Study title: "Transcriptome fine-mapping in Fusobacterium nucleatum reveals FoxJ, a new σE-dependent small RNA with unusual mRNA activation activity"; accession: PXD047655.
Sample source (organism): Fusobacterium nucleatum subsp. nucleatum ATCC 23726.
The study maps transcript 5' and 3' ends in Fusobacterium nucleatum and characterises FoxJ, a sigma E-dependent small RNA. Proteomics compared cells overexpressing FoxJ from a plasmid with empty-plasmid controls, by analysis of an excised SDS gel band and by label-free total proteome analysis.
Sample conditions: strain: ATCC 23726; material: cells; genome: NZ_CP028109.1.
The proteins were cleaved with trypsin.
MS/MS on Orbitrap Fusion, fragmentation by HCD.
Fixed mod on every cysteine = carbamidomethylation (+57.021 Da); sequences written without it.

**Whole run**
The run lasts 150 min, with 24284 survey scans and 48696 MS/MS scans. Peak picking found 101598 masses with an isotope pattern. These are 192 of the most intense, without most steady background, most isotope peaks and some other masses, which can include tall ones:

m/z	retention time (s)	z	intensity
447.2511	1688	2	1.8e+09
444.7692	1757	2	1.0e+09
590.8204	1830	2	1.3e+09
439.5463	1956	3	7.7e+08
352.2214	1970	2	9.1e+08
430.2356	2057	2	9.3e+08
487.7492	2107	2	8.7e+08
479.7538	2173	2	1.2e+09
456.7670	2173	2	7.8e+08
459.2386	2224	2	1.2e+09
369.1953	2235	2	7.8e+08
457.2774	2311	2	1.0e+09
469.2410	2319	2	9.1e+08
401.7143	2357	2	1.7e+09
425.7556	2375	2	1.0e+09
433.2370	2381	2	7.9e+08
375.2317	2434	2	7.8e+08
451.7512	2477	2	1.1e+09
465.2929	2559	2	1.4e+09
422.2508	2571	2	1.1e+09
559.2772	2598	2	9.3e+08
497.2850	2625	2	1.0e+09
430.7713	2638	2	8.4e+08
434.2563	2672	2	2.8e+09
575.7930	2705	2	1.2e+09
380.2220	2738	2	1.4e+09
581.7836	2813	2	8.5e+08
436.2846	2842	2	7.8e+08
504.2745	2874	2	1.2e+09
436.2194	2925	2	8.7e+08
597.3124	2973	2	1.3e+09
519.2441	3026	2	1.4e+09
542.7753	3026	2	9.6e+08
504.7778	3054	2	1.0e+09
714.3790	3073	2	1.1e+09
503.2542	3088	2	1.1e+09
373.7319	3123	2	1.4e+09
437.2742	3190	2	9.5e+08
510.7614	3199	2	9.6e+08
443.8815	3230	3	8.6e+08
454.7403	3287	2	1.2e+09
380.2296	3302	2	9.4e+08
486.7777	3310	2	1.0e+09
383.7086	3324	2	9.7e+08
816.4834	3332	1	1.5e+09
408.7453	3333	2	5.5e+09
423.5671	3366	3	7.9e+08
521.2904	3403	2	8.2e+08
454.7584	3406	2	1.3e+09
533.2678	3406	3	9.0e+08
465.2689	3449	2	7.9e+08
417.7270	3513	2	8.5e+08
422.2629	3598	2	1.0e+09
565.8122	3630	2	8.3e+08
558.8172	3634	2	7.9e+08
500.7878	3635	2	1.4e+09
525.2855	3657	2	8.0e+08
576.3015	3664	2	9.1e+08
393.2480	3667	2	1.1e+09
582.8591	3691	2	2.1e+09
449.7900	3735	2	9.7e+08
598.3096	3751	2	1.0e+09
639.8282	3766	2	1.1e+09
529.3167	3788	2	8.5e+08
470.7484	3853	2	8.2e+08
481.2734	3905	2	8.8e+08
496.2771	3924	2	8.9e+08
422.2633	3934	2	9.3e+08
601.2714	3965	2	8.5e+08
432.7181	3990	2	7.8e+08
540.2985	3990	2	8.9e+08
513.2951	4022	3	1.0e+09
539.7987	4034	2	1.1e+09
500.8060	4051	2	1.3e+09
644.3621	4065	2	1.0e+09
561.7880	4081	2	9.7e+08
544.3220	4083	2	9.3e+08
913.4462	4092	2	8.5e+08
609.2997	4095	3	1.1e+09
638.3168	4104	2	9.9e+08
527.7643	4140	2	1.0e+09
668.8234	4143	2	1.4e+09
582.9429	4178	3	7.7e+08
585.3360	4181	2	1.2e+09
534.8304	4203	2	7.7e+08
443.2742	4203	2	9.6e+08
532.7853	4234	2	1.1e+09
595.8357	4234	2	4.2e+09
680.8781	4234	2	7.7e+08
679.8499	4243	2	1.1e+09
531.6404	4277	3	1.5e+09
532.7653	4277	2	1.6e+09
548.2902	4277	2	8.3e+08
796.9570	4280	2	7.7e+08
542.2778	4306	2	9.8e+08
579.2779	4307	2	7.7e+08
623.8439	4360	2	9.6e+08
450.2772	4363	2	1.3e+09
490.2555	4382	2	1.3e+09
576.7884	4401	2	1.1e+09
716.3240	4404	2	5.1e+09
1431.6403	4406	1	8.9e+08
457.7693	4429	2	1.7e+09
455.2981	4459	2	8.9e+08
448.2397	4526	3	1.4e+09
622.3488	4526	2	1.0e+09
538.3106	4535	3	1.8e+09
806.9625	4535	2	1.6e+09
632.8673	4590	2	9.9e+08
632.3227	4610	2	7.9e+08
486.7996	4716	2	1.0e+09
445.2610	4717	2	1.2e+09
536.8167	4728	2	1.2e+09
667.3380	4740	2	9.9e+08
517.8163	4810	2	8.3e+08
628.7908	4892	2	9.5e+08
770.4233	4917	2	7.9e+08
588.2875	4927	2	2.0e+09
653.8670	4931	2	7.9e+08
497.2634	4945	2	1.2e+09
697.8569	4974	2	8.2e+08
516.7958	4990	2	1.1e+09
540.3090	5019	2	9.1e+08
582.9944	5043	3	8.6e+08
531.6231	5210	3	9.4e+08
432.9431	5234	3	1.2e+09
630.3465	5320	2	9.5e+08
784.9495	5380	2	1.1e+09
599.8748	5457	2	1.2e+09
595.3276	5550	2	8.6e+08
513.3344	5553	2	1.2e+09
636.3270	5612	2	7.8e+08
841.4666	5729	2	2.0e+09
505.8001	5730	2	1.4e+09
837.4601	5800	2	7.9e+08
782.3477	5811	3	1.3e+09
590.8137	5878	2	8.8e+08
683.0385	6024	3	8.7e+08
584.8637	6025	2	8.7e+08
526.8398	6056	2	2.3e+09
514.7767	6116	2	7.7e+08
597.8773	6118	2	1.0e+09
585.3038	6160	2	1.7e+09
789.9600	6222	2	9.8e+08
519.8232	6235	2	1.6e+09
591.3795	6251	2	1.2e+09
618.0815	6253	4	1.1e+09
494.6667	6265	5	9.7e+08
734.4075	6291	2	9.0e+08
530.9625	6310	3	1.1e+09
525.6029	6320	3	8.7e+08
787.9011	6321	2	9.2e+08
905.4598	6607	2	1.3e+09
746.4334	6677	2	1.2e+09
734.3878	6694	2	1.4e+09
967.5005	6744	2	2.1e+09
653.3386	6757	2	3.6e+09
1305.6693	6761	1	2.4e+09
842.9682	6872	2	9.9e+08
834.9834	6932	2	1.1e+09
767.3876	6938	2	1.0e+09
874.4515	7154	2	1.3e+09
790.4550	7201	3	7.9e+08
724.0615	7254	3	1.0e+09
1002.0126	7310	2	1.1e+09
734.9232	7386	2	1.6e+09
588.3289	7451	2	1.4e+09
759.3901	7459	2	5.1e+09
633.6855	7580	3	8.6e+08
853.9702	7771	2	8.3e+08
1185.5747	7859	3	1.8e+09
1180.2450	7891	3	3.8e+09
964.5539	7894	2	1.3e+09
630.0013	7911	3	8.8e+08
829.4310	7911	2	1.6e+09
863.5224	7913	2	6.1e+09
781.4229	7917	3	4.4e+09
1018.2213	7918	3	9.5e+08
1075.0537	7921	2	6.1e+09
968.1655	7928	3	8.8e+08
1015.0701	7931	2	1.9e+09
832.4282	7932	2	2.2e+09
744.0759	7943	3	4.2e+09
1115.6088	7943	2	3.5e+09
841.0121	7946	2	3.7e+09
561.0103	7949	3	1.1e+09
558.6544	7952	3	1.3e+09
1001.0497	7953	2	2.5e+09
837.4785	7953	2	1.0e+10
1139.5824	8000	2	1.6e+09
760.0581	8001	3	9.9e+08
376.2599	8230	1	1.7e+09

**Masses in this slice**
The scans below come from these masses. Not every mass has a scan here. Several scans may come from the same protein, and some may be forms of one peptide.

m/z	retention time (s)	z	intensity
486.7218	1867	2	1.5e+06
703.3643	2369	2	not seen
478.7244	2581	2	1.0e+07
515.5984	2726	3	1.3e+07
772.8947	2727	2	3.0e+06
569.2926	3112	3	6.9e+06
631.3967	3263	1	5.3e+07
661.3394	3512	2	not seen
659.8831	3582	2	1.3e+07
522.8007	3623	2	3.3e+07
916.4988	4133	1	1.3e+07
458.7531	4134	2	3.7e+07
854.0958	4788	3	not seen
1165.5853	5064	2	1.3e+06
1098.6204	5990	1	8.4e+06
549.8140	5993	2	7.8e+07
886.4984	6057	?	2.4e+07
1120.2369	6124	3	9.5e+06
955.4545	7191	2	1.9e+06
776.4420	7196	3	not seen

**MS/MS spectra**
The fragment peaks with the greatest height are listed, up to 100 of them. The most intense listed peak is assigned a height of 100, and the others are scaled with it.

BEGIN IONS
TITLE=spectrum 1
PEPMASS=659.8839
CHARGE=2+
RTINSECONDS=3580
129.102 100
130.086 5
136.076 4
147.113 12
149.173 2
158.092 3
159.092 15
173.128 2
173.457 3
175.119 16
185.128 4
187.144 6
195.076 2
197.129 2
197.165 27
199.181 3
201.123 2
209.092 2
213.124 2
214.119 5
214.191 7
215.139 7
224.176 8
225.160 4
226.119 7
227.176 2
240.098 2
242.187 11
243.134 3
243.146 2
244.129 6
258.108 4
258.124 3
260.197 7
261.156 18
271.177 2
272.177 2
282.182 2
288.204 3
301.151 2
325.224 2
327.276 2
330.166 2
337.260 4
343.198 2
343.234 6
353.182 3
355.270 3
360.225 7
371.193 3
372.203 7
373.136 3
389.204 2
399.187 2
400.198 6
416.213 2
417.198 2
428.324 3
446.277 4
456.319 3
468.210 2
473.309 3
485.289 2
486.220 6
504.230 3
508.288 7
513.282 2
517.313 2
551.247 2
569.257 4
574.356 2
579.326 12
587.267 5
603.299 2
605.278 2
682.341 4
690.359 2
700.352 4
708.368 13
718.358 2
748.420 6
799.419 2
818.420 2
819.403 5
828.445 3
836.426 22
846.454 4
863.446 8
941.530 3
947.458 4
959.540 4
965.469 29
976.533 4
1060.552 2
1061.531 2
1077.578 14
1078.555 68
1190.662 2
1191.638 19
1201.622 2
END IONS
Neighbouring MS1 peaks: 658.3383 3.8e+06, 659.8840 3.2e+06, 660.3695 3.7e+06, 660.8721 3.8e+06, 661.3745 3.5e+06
Potential peptides:
  KITIDSSTLVNK, 99%
Protein: 1-deoxy-D-xylulose 5-phosphate reductoisomerase (dxr, Q8R622)
Ions assigned:
y1-18 129.102
y1-17 130.086
y1 147.113
a2 214.191
b2-18 224.176
b2-17 225.160
b2 242.187
y2-18 243.146
y2-17 244.129
y2 261.156
b3-18 325.224
int. TID 330.166
y3-17 343.198
b3 343.234
y3 360.225
int. SSTL 389.204
int. TIDS 417.198
a4 428.324
b4 456.319
y4 473.309
y5 574.356
y7 748.420
b8-18 828.445
b8 846.454
y8 863.446
b9-18 941.530
b9 959.540
y9 976.533
y10-17 1060.552
y10 1077.578
y11 1190.662
Likely co-fragmented peptide: KILEQEAGYLR, charge 2, m/z 660.37; its peaks: y1 175.119, y2 288.204, b3 355.270, y4 508.288, y5 579.326, y6 708.368, y7 836.426, y8 965.469, y9 1078.555, y10 1191.638

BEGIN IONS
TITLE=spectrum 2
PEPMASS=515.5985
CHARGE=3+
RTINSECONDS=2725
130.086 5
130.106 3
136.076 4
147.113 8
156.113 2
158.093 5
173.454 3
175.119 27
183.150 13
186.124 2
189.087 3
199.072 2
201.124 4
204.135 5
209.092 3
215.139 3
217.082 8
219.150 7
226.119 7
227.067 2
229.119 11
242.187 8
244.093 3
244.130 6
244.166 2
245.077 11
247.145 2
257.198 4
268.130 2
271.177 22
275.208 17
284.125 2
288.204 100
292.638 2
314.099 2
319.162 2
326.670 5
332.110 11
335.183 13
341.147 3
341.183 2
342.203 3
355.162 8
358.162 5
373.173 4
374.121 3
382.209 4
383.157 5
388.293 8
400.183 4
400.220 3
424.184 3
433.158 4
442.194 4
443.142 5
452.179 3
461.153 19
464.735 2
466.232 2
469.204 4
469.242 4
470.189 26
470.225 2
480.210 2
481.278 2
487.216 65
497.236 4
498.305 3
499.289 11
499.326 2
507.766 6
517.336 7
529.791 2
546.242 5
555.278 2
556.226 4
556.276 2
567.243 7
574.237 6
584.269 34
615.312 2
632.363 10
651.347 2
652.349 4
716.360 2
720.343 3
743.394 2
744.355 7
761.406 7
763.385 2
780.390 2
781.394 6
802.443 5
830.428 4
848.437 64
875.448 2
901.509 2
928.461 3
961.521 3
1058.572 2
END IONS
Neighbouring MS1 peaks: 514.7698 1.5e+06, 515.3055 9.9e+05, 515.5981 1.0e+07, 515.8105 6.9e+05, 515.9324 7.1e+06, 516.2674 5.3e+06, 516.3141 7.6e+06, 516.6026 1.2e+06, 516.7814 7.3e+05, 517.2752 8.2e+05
Potential peptides:
  DKENPISEDELKK, 99%
Protein: Ribosome-recycling factor (frr, Q8R5Z9)
Ions assigned:
y1-17 130.086
y1 147.113
b2-18 226.119
b2 244.130
y2-18 257.198
y2 275.208
b5-17^2+ 284.125
b5^2+ 292.638
int. SED-18 314.099
int. SED 332.110
int. ENP 341.147
b3-18 355.162
int. DEL 358.162
b3 373.173
int. EDE 374.121
y3 388.293
int. SEDE 461.153
b4-18 469.204
int. KENP 469.242
b4-17 470.189
b4 487.216
y4-18 499.326
y4 517.336
y9^2+ 529.791
a5 556.276
b5-17 567.243
b5 584.269
y5 632.363
y6-18 743.394
y6 761.406
y7-18 830.428
y7 848.437
y8 961.521
y9 1058.572

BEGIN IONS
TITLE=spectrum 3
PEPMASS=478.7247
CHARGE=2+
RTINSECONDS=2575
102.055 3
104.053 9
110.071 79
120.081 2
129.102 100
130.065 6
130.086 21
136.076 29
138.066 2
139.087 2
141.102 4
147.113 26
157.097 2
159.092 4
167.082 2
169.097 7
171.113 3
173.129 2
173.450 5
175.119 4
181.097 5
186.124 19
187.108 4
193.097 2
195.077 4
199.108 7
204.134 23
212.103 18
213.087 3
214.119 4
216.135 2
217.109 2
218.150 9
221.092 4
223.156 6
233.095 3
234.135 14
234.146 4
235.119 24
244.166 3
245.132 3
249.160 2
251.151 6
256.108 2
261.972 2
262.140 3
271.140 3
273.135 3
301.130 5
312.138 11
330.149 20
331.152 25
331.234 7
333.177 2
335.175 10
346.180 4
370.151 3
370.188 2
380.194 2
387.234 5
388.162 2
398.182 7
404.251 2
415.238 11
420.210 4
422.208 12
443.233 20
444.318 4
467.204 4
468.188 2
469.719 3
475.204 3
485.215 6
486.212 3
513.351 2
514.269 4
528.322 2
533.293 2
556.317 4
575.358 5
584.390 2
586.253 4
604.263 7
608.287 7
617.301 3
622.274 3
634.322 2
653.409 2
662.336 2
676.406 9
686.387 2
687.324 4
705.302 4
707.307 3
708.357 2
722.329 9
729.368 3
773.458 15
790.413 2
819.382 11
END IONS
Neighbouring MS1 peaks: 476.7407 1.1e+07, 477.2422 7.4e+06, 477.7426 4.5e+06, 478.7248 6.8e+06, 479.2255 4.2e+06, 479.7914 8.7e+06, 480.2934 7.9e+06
Potential peptides:
  HPNWSMGK, 99%
Protein: 1-deoxy-D-xylulose 5-phosphate reductoisomerase (dxr, Q8R622)
Ions assigned:
immonium M 104.053
immonium H 110.071
y1-18 129.102
y1-17 130.086
y1 147.113
immonium W 159.092
y2-18 186.124
y2-17 187.108
y2 204.134
b2-18 217.109
b2 235.119
b3-18 331.152
y3 335.175
int. NWS-18 370.151
int. NWS 388.162
int. PNW 398.182
y4 422.208
prec-18^2+ 469.719
int. PNWS 485.215
b5-18 604.263
y5 608.287
b5 622.274
y6-17 705.302
y6 722.329
y7 819.382

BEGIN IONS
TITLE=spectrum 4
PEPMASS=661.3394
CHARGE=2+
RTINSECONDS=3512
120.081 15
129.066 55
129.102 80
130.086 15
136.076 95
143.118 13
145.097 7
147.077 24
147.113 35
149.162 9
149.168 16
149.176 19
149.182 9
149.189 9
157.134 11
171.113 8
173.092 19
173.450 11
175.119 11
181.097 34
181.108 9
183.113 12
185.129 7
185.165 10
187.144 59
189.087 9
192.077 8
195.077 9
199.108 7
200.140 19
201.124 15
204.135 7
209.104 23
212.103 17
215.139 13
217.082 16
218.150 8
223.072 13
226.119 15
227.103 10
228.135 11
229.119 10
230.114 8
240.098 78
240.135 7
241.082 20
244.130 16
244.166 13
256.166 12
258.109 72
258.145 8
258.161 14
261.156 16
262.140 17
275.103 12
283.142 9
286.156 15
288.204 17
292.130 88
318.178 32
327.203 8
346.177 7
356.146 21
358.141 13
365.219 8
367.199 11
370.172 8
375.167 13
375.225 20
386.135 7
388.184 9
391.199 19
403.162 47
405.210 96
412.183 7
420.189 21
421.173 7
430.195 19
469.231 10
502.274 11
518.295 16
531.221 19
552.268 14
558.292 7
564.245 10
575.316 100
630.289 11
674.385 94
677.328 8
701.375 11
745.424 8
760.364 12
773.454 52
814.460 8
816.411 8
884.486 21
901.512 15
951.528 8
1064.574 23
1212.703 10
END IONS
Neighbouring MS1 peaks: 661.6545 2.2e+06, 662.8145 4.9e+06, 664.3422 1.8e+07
Potential peptides:
  EQYQVVGISGNK, 99%
Protein: 1-deoxy-D-xylulose 5-phosphate reductoisomerase (dxr, Q8R622)
Ions assigned:
y1-18 129.102
y1-17 130.086
immonium Y 136.076
int. GI-28 143.118
y1 147.113
int. GI 171.113
int. IS-18 183.113
int. QV-28 200.140
int. IS 201.124
int. QV 228.135
a2 230.114
b2-18 240.098
int. GIS-18 240.135
b2-17 241.082
y2-17 244.130
int. VVG 256.166
b2 258.109
int. GIS 258.145
y2 261.156
int. QY 292.130
y3 318.178
int. QVV 327.203
y4-17 388.184
int. YQV 391.199
b3-18 403.162
y4 405.210
int. QYQ 420.189
b3 421.173
y5 518.295
b4-18 531.221
y6-17 558.292
y6 575.316
b5-18 630.289
y7 674.385
y8 773.454
y9-17 884.486
y9 901.512
y10 1064.574
Likely co-fragmented peptide: AHPEELTISNNGTGASNHIGAAHFAK, charge 4, m/z 661.83; its peaks: b2 209.104, y2 218.150, y3 365.219, b5 564.245, b6 677.328, y7 701.375, y8 814.460

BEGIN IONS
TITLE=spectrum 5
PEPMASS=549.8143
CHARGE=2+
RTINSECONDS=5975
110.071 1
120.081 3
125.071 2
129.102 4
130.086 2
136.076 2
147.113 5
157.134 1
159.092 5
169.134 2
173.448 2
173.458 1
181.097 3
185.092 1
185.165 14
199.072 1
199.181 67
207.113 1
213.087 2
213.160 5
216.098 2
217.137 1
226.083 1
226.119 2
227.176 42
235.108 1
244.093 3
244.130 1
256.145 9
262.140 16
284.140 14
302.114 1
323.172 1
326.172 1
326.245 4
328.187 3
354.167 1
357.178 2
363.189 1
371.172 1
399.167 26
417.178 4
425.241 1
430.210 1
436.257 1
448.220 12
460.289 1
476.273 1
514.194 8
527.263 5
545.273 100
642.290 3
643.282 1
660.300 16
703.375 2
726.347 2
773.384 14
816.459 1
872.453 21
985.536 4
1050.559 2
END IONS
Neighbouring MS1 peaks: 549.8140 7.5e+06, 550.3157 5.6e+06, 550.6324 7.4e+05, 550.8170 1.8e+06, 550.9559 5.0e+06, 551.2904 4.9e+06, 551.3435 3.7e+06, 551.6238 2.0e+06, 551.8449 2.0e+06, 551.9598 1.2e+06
Potential peptides:
  LLVIDPWDK, 99%
Protein: Ribosome-recycling factor (frr, Q8R5Z9)
Ions assigned:
y1-18 129.102
y1-17 130.086
y1 147.113
immonium W 159.092
int. DP-28 185.092
int. LV-28 185.165
a2 199.181
int. DP 213.087
int. LV 213.160
b2 227.176
y2-18 244.130
int. PW-28 256.145
y2 262.140
int. PW 284.140
int. WD 302.114
int. IDP 326.172
b3 326.245
int. VID 328.187
int. DPW 399.167
int. VIDP 425.241
y3-18 430.210
y3 448.220
int. DPWD 514.194
y4-18 527.263
y4 545.273
y5-18 642.290
y5 660.300
y6 773.384
y7 872.453
y8 985.536

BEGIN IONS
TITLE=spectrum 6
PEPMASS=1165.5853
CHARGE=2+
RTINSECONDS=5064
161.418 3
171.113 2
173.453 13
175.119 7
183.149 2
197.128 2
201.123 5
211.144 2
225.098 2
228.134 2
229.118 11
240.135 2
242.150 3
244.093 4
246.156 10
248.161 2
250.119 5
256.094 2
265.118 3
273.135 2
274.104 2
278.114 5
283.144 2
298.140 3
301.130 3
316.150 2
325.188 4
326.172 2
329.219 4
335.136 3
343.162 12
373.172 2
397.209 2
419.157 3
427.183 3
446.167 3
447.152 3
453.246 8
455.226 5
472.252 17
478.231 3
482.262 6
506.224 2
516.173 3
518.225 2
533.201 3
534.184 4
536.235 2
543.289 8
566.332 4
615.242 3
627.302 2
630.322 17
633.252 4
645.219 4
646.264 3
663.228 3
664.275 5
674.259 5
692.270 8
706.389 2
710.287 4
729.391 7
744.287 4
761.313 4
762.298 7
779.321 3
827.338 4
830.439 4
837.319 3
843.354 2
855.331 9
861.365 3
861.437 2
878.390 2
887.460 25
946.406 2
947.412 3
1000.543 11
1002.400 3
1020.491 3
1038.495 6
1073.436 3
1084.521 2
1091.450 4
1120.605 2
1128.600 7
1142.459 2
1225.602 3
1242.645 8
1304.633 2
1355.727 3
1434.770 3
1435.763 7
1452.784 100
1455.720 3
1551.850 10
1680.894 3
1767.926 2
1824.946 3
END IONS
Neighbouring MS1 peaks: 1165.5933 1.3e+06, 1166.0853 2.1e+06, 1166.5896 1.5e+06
Potential peptides:
  VENYGSEVPLNQIGTVSAPEAR, 99%
Protein: Ribosome-recycling factor (frr, Q8R5Z9)
Ions assigned:
int. IG 171.113
y1 175.119
int. PL-28 183.149
int. VP 197.128
a2 201.123
int. PL 211.144
int. LN 228.134
b2 229.118
int. QI 242.150
int. EN 244.093
y2 246.156
int. NY-28 250.119
int. GSE-18 256.094
int. GSE 274.104
int. NY 278.114
int. APE 298.140
int. SEV 316.150
int. PLN 325.188
int. EVP 326.172
int. NYG 335.136
b3 343.162
int. GSEV 373.172
int. PLNQ 453.246
y4-17 455.226
y4 472.252
a4 478.231
b4 506.224
y5 543.289
int. PLNQI 566.332
y6 630.322
b6-17 633.252
y7 729.391
b7-18 761.313
b7-17 762.298
b7 779.321
y8 830.439
b8-17 861.365
b8 878.390
y9 887.460
y10 1000.543
y11 1128.600
y12 1242.645
y13 1355.727
y14-18 1434.770
y14-17 1435.763
y14 1452.784
y15 1551.850
y16 1680.894
y17 1767.926
y18 1824.946

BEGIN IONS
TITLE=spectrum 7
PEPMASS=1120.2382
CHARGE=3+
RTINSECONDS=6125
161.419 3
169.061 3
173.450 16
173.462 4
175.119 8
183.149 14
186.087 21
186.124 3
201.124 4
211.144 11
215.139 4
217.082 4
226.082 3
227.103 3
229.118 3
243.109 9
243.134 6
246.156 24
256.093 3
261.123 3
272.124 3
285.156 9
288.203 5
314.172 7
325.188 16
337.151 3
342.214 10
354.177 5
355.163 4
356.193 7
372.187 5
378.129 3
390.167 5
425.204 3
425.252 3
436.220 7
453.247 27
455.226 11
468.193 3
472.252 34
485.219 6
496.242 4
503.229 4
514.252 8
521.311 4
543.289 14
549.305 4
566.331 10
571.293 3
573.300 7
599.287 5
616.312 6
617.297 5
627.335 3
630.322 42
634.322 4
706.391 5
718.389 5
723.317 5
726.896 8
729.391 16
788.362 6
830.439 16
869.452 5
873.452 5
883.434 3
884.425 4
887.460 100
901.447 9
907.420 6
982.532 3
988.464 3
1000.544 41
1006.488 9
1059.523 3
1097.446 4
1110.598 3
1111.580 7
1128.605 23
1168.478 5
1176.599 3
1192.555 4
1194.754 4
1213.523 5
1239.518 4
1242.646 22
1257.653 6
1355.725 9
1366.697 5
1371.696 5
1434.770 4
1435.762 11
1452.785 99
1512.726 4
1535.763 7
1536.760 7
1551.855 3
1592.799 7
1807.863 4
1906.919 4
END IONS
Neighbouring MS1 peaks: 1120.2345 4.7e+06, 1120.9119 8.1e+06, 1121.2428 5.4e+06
Against scan 6, this peptide measures about 1028.54 Da heavier. Recurring here: that scan's y7, y8, y9, y10, y12, y13, y14 and y15. Shifted by that mass: scan 6's b2 to 1257.653 (b12 here), b3 to 1371.696 (b13 here), b7 to 1807.863 (b17 here), b8 to 1906.919 (b18 here).
Potential peptides:
  ANVSMLDGIKVENYGSEVPLNQIGTVSAPEAR, 99%
Protein: Ribosome-recycling factor (frr, Q8R5Z9)
Ions assigned:
b2-17 169.061
y1 175.119
int. PL-28 183.149
b2 186.087
int. TV 201.124
int. PL 211.144
int. SE 217.082
int. PE 227.103
int. LD 229.118
int. NQ 243.109
y2 246.156
b3 285.156
int. PLN 325.188
b4-18 354.177
b4-17 355.163
y7-18^2+ 356.193
b4 372.187
int. PLNQ 453.247
y4-17 455.226
y4 472.252
b5-18 485.219
b5 503.229
y5 543.289
int. PLNQI 566.331
b6-17 599.287
b6 616.312
y6 630.322
y14-17^2+ 718.389
y14^2+ 726.896
y7 729.391
b8 788.362
y8 830.439
y9-18 869.452
a9 873.452
b9-18 883.434
b9-17 884.425
y9 887.460
b9 901.447
y10-18 982.532
y10 1000.544
b11-18 1110.598
b11-17 1111.580
b11 1128.605
y12 1242.646
b12 1257.653
y13 1355.725
b13 1371.696
y14-18 1434.770
y14-17 1435.762
y14 1452.785
y15 1551.855
b31^2+ 1592.799
b17 1807.863
b18 1906.919

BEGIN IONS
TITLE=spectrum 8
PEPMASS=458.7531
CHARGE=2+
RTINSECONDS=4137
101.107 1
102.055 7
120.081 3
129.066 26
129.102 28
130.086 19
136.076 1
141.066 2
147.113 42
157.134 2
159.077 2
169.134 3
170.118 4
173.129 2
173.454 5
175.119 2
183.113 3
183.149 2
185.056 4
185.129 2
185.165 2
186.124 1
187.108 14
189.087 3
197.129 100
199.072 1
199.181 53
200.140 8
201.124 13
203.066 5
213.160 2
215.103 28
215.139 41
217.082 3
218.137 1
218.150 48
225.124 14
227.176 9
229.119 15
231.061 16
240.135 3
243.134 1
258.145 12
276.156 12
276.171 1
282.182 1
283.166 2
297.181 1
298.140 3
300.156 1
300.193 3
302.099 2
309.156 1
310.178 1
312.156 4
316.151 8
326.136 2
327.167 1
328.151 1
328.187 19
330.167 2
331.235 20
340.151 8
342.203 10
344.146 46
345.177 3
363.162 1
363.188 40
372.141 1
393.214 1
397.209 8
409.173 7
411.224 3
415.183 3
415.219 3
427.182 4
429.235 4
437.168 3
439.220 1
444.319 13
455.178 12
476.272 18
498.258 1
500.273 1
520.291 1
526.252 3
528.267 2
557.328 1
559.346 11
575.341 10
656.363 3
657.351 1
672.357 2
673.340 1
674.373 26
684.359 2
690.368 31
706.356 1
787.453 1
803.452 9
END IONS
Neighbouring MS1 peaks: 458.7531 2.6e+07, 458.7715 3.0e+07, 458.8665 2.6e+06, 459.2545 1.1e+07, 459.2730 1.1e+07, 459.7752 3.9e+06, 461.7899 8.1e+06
Potential peptides:
  EIDDLLAK, 99%
Protein: Ribosome-recycling factor (frr, Q8R5Z9)
Ions assigned:
immonium K 101.107
a1 102.055
y1-18 129.102
y1-17 130.086
y1 147.113
y2-18 200.140
y2-17 201.124
a2 215.139
y2 218.150
b2-18 225.124
b2 243.134
a3 330.167
y3 331.235
b3-18 340.151
int. IDD 344.146
y4 444.319
b4-18 455.178
y5 559.346
y6-18 656.363
y6-17 657.351
y6 674.373
y7 787.453
Likely co-fragmented peptide: IIDVLSEK, charge 2, m/z 458.77; its peaks: b2 227.176, y2 276.156, b3 342.203, y3 363.188, y4 476.272, y5 575.341, y6 690.368, y7 803.452

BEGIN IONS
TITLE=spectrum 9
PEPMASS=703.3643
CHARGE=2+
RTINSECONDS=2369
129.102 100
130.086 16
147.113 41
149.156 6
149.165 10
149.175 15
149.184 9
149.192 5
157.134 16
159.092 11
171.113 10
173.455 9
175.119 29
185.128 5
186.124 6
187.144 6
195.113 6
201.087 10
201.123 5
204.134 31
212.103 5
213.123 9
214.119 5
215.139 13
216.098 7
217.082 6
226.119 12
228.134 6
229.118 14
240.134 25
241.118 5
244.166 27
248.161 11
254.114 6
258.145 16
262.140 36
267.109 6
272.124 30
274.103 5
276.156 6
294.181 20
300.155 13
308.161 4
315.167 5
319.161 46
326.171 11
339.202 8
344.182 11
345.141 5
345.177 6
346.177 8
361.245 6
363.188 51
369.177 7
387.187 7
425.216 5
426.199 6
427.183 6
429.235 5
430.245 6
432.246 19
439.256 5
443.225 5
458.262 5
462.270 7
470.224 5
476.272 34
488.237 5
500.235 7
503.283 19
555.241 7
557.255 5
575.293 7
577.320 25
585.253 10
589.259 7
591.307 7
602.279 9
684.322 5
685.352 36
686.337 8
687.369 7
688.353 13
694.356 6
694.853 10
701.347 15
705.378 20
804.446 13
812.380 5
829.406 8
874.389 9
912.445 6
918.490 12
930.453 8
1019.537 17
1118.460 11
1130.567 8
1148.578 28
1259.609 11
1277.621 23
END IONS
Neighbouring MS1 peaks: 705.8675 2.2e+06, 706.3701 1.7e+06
Potential peptides:
  KEETNVQTLTDK, 99%
Protein: Ribosome-recycling factor (frr, Q8R5Z9)
Ions assigned:
y1-18 129.102
y1-17 130.086
y1 147.113
int. NV-28 186.124
int. TL-28 187.144
int. NV 214.119
int. TL 215.139
int. TN 216.098
int. TD 217.082
int. VQ 228.134
b2-18 240.134
b2-17 241.118
b2 258.145
y2 262.140
int. TNV 315.167
int. ETN 345.141
y3-18 345.177
y3 363.188
b3-18 369.177
b3 387.187
int. TNVQ 443.225
y4-18 458.262
b4-18 470.224
y4 476.272
b4 488.237
y5 577.320
b5-17 585.253
b5 602.279
b6-17 684.322
y6-18 687.369
y6-17 688.353
prec-18^2+ 694.356
prec-17^2+ 694.853
b6 701.347
y6 705.378
y7 804.446
b7-17 812.380
b7 829.406
b8-18 912.445
y8 918.490
b8 930.453
y9 1019.537
y10-18 1130.567
y10 1148.578
b11 1259.609
y11 1277.621

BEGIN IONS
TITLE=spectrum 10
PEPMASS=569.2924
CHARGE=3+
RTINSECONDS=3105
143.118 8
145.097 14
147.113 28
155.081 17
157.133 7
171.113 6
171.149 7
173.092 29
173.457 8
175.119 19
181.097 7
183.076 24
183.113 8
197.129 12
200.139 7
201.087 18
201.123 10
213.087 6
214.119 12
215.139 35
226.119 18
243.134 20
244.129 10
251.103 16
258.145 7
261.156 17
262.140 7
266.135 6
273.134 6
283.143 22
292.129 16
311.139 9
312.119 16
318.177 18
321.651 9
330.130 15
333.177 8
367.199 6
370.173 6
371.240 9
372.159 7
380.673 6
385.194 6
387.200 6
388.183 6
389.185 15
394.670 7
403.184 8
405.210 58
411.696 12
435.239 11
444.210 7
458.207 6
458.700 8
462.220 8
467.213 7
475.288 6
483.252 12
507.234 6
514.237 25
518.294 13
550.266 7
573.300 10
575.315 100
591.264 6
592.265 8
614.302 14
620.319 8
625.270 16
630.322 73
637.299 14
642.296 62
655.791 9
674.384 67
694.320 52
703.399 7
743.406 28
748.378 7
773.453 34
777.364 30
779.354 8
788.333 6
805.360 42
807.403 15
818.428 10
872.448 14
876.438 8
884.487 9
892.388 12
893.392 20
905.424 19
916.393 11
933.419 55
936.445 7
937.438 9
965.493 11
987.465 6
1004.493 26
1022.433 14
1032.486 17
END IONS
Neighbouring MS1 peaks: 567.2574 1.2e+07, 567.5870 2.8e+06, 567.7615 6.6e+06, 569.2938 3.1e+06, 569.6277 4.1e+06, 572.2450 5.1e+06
Relative to scan 4, this peptide measures about 384.19 Da heavier. Recurring here: that scan's y1, y2, y3, y4, y5, y6, y7 and y8. Shifted by that mass: scan 4's b2 to 642.296 (b5 here), b3 to 805.360 (b6 here).
Potential peptides:
  NNREQYQVVGISGNK, 99%
Protein: 1-deoxy-D-xylulose 5-phosphate reductoisomerase (dxr, Q8R622)
Ions assigned:
y1 147.113
y2-17 244.129
int. GIS 258.145
y2 261.156
y3 318.177
b5^2+ 321.651
b3 385.194
y4-18 387.200
y4-17 388.183
b6-17^2+ 394.670
b6^2+ 403.184
y4 405.210
b7-18^2+ 458.207
b7-17^2+ 458.700
b7^2+ 467.213
b4 514.237
y5 518.294
y6 575.315
a5 614.302
b5-17 625.270
b5 642.296
y7 674.384
y8 773.453
a6 777.364
b6-17 788.333
b6 805.360
y9-17 884.487
a7 905.424
b7-17 916.393
b7 933.419
a8 1004.493
b8 1032.486

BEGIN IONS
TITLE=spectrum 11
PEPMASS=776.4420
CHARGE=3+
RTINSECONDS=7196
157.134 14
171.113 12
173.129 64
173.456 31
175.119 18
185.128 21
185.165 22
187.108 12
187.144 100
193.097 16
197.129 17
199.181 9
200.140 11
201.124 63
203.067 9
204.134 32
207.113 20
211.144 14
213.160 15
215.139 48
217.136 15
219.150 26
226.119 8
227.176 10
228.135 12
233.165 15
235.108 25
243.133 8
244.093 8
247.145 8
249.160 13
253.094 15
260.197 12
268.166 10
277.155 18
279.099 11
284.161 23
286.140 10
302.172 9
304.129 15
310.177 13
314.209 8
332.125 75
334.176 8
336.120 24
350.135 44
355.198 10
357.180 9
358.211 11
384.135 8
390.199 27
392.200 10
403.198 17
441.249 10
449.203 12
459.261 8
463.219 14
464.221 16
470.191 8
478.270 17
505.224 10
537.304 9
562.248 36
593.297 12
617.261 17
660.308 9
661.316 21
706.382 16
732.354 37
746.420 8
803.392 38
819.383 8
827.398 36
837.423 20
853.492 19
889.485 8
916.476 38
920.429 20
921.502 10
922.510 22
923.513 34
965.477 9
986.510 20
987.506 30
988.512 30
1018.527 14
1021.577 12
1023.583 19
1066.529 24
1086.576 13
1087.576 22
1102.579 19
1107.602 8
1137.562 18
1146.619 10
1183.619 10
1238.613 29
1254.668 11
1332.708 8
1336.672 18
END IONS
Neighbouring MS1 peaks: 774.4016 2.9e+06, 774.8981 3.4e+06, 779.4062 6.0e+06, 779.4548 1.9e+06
Potential peptides: not identified

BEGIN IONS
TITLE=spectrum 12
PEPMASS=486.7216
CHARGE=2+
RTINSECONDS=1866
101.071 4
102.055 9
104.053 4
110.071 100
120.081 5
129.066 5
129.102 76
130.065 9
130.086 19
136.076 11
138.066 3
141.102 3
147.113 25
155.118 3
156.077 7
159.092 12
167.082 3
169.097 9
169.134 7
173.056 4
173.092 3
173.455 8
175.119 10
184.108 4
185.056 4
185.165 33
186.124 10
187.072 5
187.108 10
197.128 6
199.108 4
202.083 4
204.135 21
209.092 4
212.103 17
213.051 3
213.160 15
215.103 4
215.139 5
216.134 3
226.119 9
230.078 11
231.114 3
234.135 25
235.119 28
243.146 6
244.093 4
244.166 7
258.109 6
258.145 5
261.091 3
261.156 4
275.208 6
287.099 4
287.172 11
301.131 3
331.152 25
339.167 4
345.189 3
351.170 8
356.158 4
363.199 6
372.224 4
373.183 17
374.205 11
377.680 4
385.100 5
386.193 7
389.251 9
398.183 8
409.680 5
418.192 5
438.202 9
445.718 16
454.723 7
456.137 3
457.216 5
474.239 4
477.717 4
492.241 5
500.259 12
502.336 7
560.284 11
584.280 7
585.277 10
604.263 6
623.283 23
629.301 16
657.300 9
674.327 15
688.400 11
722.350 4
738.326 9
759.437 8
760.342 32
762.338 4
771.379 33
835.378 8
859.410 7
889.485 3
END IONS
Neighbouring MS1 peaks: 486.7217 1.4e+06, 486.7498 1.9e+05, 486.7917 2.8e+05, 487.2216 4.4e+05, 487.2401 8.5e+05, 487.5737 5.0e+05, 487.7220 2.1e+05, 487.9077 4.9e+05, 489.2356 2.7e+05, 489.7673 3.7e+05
Against scan 3, this peptide measures about 15.99 Da heavier. Shared peaks include scan 3's b2, y1 and y2. Shifted by that mass: that scan's y3 to 351.170, y4 to 438.202, y6 to 738.326, y7 to 835.378.
Potential peptides:
  HPNWSM(+15.99)GK, 99%
Protein: 1-deoxy-D-xylulose 5-phosphate reductoisomerase (dxr, Q8R622)
Ions assigned:
immonium M 104.053
immonium H 110.071
y1-18 129.102
y1-17 130.086
y1 147.113
immonium W 159.092
y2-18 186.124
y2-17 187.108
y2 204.135
b2 235.119
y3-64 287.172
b3-18 331.152
y3 351.170
y4-64 374.205
y7-64^2+ 386.193
int. PNW 398.183
y7-17^2+ 409.680
y7^2+ 418.192
y4 438.202
prec-64^2+ 454.723
prec-18^2+ 477.717
y5-64 560.284
b5-18 604.263
y6-64 674.327
y6 738.326
b7-64 762.338
y7-64 771.379
y7 835.378
Likely co-fragmented peptide: IVMESTRH, charge 2, m/z 486.75; its peaks: y1 156.077, b2 213.160, y4 500.259, y5 629.301, y6 760.342, y7 859.410

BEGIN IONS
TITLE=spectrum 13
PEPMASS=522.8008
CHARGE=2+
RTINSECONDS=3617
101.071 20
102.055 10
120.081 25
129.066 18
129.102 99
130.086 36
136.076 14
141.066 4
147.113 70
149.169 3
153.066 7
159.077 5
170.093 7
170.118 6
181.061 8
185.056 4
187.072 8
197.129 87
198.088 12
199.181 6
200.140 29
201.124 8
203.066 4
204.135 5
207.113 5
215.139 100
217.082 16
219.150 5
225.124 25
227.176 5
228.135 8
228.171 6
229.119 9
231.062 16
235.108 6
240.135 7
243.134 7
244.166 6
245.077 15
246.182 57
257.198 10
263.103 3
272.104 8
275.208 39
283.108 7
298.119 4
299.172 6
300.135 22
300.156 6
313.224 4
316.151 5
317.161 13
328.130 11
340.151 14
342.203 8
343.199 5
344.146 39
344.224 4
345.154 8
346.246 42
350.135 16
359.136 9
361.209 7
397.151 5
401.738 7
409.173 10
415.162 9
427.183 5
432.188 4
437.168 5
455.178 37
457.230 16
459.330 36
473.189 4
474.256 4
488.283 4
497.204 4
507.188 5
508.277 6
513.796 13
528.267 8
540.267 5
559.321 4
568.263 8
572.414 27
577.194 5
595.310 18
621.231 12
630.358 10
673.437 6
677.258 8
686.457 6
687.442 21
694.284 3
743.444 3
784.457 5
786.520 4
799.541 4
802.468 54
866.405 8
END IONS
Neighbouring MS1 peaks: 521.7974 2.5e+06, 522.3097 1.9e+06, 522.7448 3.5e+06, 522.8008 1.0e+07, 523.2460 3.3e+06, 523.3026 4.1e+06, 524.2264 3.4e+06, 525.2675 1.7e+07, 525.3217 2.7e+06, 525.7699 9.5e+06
Against scan 8, the neutral mass is about 128.10 Da heavier. The peaks in common include that scan's b2 and y1. Moved by the same mass: scan 8's y2 to 346.246 (y3 here), y3 to 459.330 (y4 here), y4 to 572.414 (y5 here), y5 to 687.442 (y6 here), y6 to 802.468 (y7 here).
Potential peptides:
  EIDDLLAKK, 99%
Protein: Ribosome-recycling factor (frr, Q8R5Z9)
Ions assigned:
a1 102.055
y1-18 129.102
y1-17 130.086
y1 147.113
a2 215.139
b2-18 225.124
b2 243.134
y2-18 257.198
y2 275.208
int. LAK 313.224
b3-18 340.151
int. DLL 342.203
int. IDD 344.146
y6^2+ 344.224
y3 346.246
y7^2+ 401.738
b4-18 455.178
int. IDDL 457.230
y4 459.330
b4 473.189
prec-18^2+ 513.796
b5-18 568.263
y5 572.414
y6 687.442
y7-18 784.457
y7 802.468

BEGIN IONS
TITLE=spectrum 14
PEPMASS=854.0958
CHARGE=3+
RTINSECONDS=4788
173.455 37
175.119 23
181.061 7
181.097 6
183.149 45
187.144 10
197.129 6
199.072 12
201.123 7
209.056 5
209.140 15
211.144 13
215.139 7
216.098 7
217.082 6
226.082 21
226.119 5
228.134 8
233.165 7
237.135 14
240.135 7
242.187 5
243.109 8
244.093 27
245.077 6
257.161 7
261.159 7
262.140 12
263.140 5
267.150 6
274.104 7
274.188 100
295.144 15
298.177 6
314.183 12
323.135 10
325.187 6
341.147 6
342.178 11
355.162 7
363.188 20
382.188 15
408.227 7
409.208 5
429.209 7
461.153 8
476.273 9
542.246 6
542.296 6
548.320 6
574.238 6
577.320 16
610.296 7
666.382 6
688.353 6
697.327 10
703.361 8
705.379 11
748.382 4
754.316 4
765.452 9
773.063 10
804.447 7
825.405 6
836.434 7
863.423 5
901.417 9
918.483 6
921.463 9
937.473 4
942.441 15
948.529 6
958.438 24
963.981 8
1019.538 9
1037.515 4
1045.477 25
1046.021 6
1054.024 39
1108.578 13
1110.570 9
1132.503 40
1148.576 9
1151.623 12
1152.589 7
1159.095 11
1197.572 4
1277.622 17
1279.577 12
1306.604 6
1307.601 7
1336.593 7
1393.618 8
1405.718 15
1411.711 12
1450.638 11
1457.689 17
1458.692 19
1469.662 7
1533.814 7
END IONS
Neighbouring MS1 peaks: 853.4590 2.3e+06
Against scan 9, the neutral mass is about 1154.55 Da heavier. Recurring here: scan 9's y4, y5, y6, y7, y8, y9, y10 and y11.
Potential peptides:
  ENPISEDELKKEETNVQTLTDK, 99%
Protein: Ribosome-recycling factor (frr, Q8R5Z9)
Ions assigned:
a2 216.098
b2-18 226.082
b2 244.093
y2 262.140
int. PIS 298.177
b3-18 323.135
int. NPI 325.187
b3 341.147
int. NVQ 342.178
y3 363.188
int. SEDE 461.153
y4 476.273
int. PISED 542.246
y5 577.320
y6-17 688.353
y12^2+ 703.361
y6 705.379
y20^3+ 773.063
y7 804.447
y8 918.483
y16-17^2+ 937.473
y9 1019.538
y18^2+ 1054.024
y19^2+ 1110.570
y10 1148.576
y20^2+ 1159.095
y11 1277.622
y12 1405.718
y13 1533.814

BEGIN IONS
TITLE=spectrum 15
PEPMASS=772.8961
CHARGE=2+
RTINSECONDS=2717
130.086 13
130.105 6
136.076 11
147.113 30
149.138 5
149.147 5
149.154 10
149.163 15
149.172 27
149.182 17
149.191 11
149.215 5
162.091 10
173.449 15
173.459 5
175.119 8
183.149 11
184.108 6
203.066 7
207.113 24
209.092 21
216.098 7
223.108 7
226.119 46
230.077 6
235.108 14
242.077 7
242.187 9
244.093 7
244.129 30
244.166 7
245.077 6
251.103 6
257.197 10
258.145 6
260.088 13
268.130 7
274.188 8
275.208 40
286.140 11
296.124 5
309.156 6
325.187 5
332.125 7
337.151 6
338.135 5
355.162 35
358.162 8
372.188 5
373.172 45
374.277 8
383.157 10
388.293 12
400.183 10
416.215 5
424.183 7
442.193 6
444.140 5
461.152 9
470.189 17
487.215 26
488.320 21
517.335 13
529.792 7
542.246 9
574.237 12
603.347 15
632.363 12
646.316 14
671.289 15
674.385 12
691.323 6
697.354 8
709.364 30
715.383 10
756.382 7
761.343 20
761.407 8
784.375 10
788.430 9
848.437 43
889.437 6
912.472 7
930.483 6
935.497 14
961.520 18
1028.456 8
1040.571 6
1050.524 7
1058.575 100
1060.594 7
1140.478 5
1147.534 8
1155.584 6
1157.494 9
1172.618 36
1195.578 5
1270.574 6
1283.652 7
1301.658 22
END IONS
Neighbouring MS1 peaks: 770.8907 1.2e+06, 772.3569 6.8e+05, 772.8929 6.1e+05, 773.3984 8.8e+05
Same neutral mass as scan 2, at another charge and at about the same time. The peaks in common include scan 2's y3, y4, y5, y6, y7, y8, y9 and y9^2+.
Potential peptides:
  DKENPISEDELKK, 99%
Protein: Ribosome-recycling factor (frr, Q8R5Z9)
Ions assigned:
y1-17 130.086
y1 147.113
int. EN-28 216.098
b2-18 226.119
int. LK 242.187
int. EN 244.093
b2 244.129
int. ED 245.077
y2-18 257.197
int. KE 258.145
y2 275.208
int. NPI 325.187
b3-18 355.162
int. DEL 358.162
int. KEN 372.188
b3 373.172
y3 388.293
int. SEDE 461.152
b4-17 470.189
b4 487.215
y4 517.335
y9^2+ 529.792
int. PISED 542.246
y5 632.363
int. PISEDE 671.289
b12-17^2+ 691.323
b6 697.354
y12^2+ 715.383
y6 761.407
y7 848.437
y8 961.520
b9 1028.456
y9-18 1040.571
y9 1058.575
b10-17 1140.478
y10-17 1155.584
b10 1157.494
y10 1172.618
b11 1270.574
y11-18 1283.652
y11 1301.658

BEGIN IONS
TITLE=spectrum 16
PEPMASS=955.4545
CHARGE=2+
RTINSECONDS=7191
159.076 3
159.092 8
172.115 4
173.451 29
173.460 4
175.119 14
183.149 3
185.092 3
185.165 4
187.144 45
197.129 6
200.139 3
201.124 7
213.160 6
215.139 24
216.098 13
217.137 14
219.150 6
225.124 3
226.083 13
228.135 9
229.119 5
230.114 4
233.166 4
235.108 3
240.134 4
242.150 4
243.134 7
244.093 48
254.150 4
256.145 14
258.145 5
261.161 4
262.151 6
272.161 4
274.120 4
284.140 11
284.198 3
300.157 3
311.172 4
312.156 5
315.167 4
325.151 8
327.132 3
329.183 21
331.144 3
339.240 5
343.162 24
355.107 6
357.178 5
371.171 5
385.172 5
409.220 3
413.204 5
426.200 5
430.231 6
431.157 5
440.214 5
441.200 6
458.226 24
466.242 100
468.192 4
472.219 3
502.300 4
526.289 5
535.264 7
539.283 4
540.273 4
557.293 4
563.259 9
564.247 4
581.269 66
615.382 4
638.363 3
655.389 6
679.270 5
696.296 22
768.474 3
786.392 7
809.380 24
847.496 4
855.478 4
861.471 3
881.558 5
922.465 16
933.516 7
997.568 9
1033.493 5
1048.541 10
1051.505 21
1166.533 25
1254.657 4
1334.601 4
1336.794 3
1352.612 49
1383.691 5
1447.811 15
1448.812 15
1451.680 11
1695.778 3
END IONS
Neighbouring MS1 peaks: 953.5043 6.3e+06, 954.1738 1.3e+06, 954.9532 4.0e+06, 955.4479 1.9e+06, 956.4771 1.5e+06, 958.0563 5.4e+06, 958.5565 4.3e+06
Potential peptides: unassigned

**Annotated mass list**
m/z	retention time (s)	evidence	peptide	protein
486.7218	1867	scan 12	HPNWSM(+15.99)GK	dxr
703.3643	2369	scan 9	KEETNVQTLTDK	frr
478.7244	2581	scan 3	HPNWSMGK	dxr
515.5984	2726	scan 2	DKENPISEDELKK	frr
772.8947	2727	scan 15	DKENPISEDELKK	frr
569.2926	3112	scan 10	NNREQYQVVGISGNK	dxr
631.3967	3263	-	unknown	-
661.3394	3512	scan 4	EQYQVVGISGNK	dxr
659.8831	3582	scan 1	KITIDSSTLVNK	dxr
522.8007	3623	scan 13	EIDDLLAKK	frr
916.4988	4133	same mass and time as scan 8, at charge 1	EIDDLLAK	frr
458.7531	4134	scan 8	EIDDLLAK	frr
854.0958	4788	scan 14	ENPISEDELKKEETNVQTLTDK	frr
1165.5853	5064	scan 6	VENYGSEVPLNQIGTVSAPEAR	frr
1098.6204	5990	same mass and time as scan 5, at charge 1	LLVIDPWDK	frr
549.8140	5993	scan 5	LLVIDPWDK	frr
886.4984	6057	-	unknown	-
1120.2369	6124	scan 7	ANVSMLDGIKVENYGSEVPLNQIGTVSAPEAR	frr
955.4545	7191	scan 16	unknown	-
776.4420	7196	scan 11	unknown	-

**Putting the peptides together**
- Scans 1, 3, 4, 10 and 12: 4 peptides of 1-deoxy-D-xylulose 5-phosphate reductoisomerase (dxr, Q8R622). These scans cover residues 23-37 and 197-216 of its 387 residues.
- Scans 2, 5, 6, 7, 8, 9, 13, 14 and 15: 8 peptides of Ribosome-recycling factor (frr, Q8R5Z9). These scans cover residues 35-75, 148-171 and 175-183 of its 190 residues.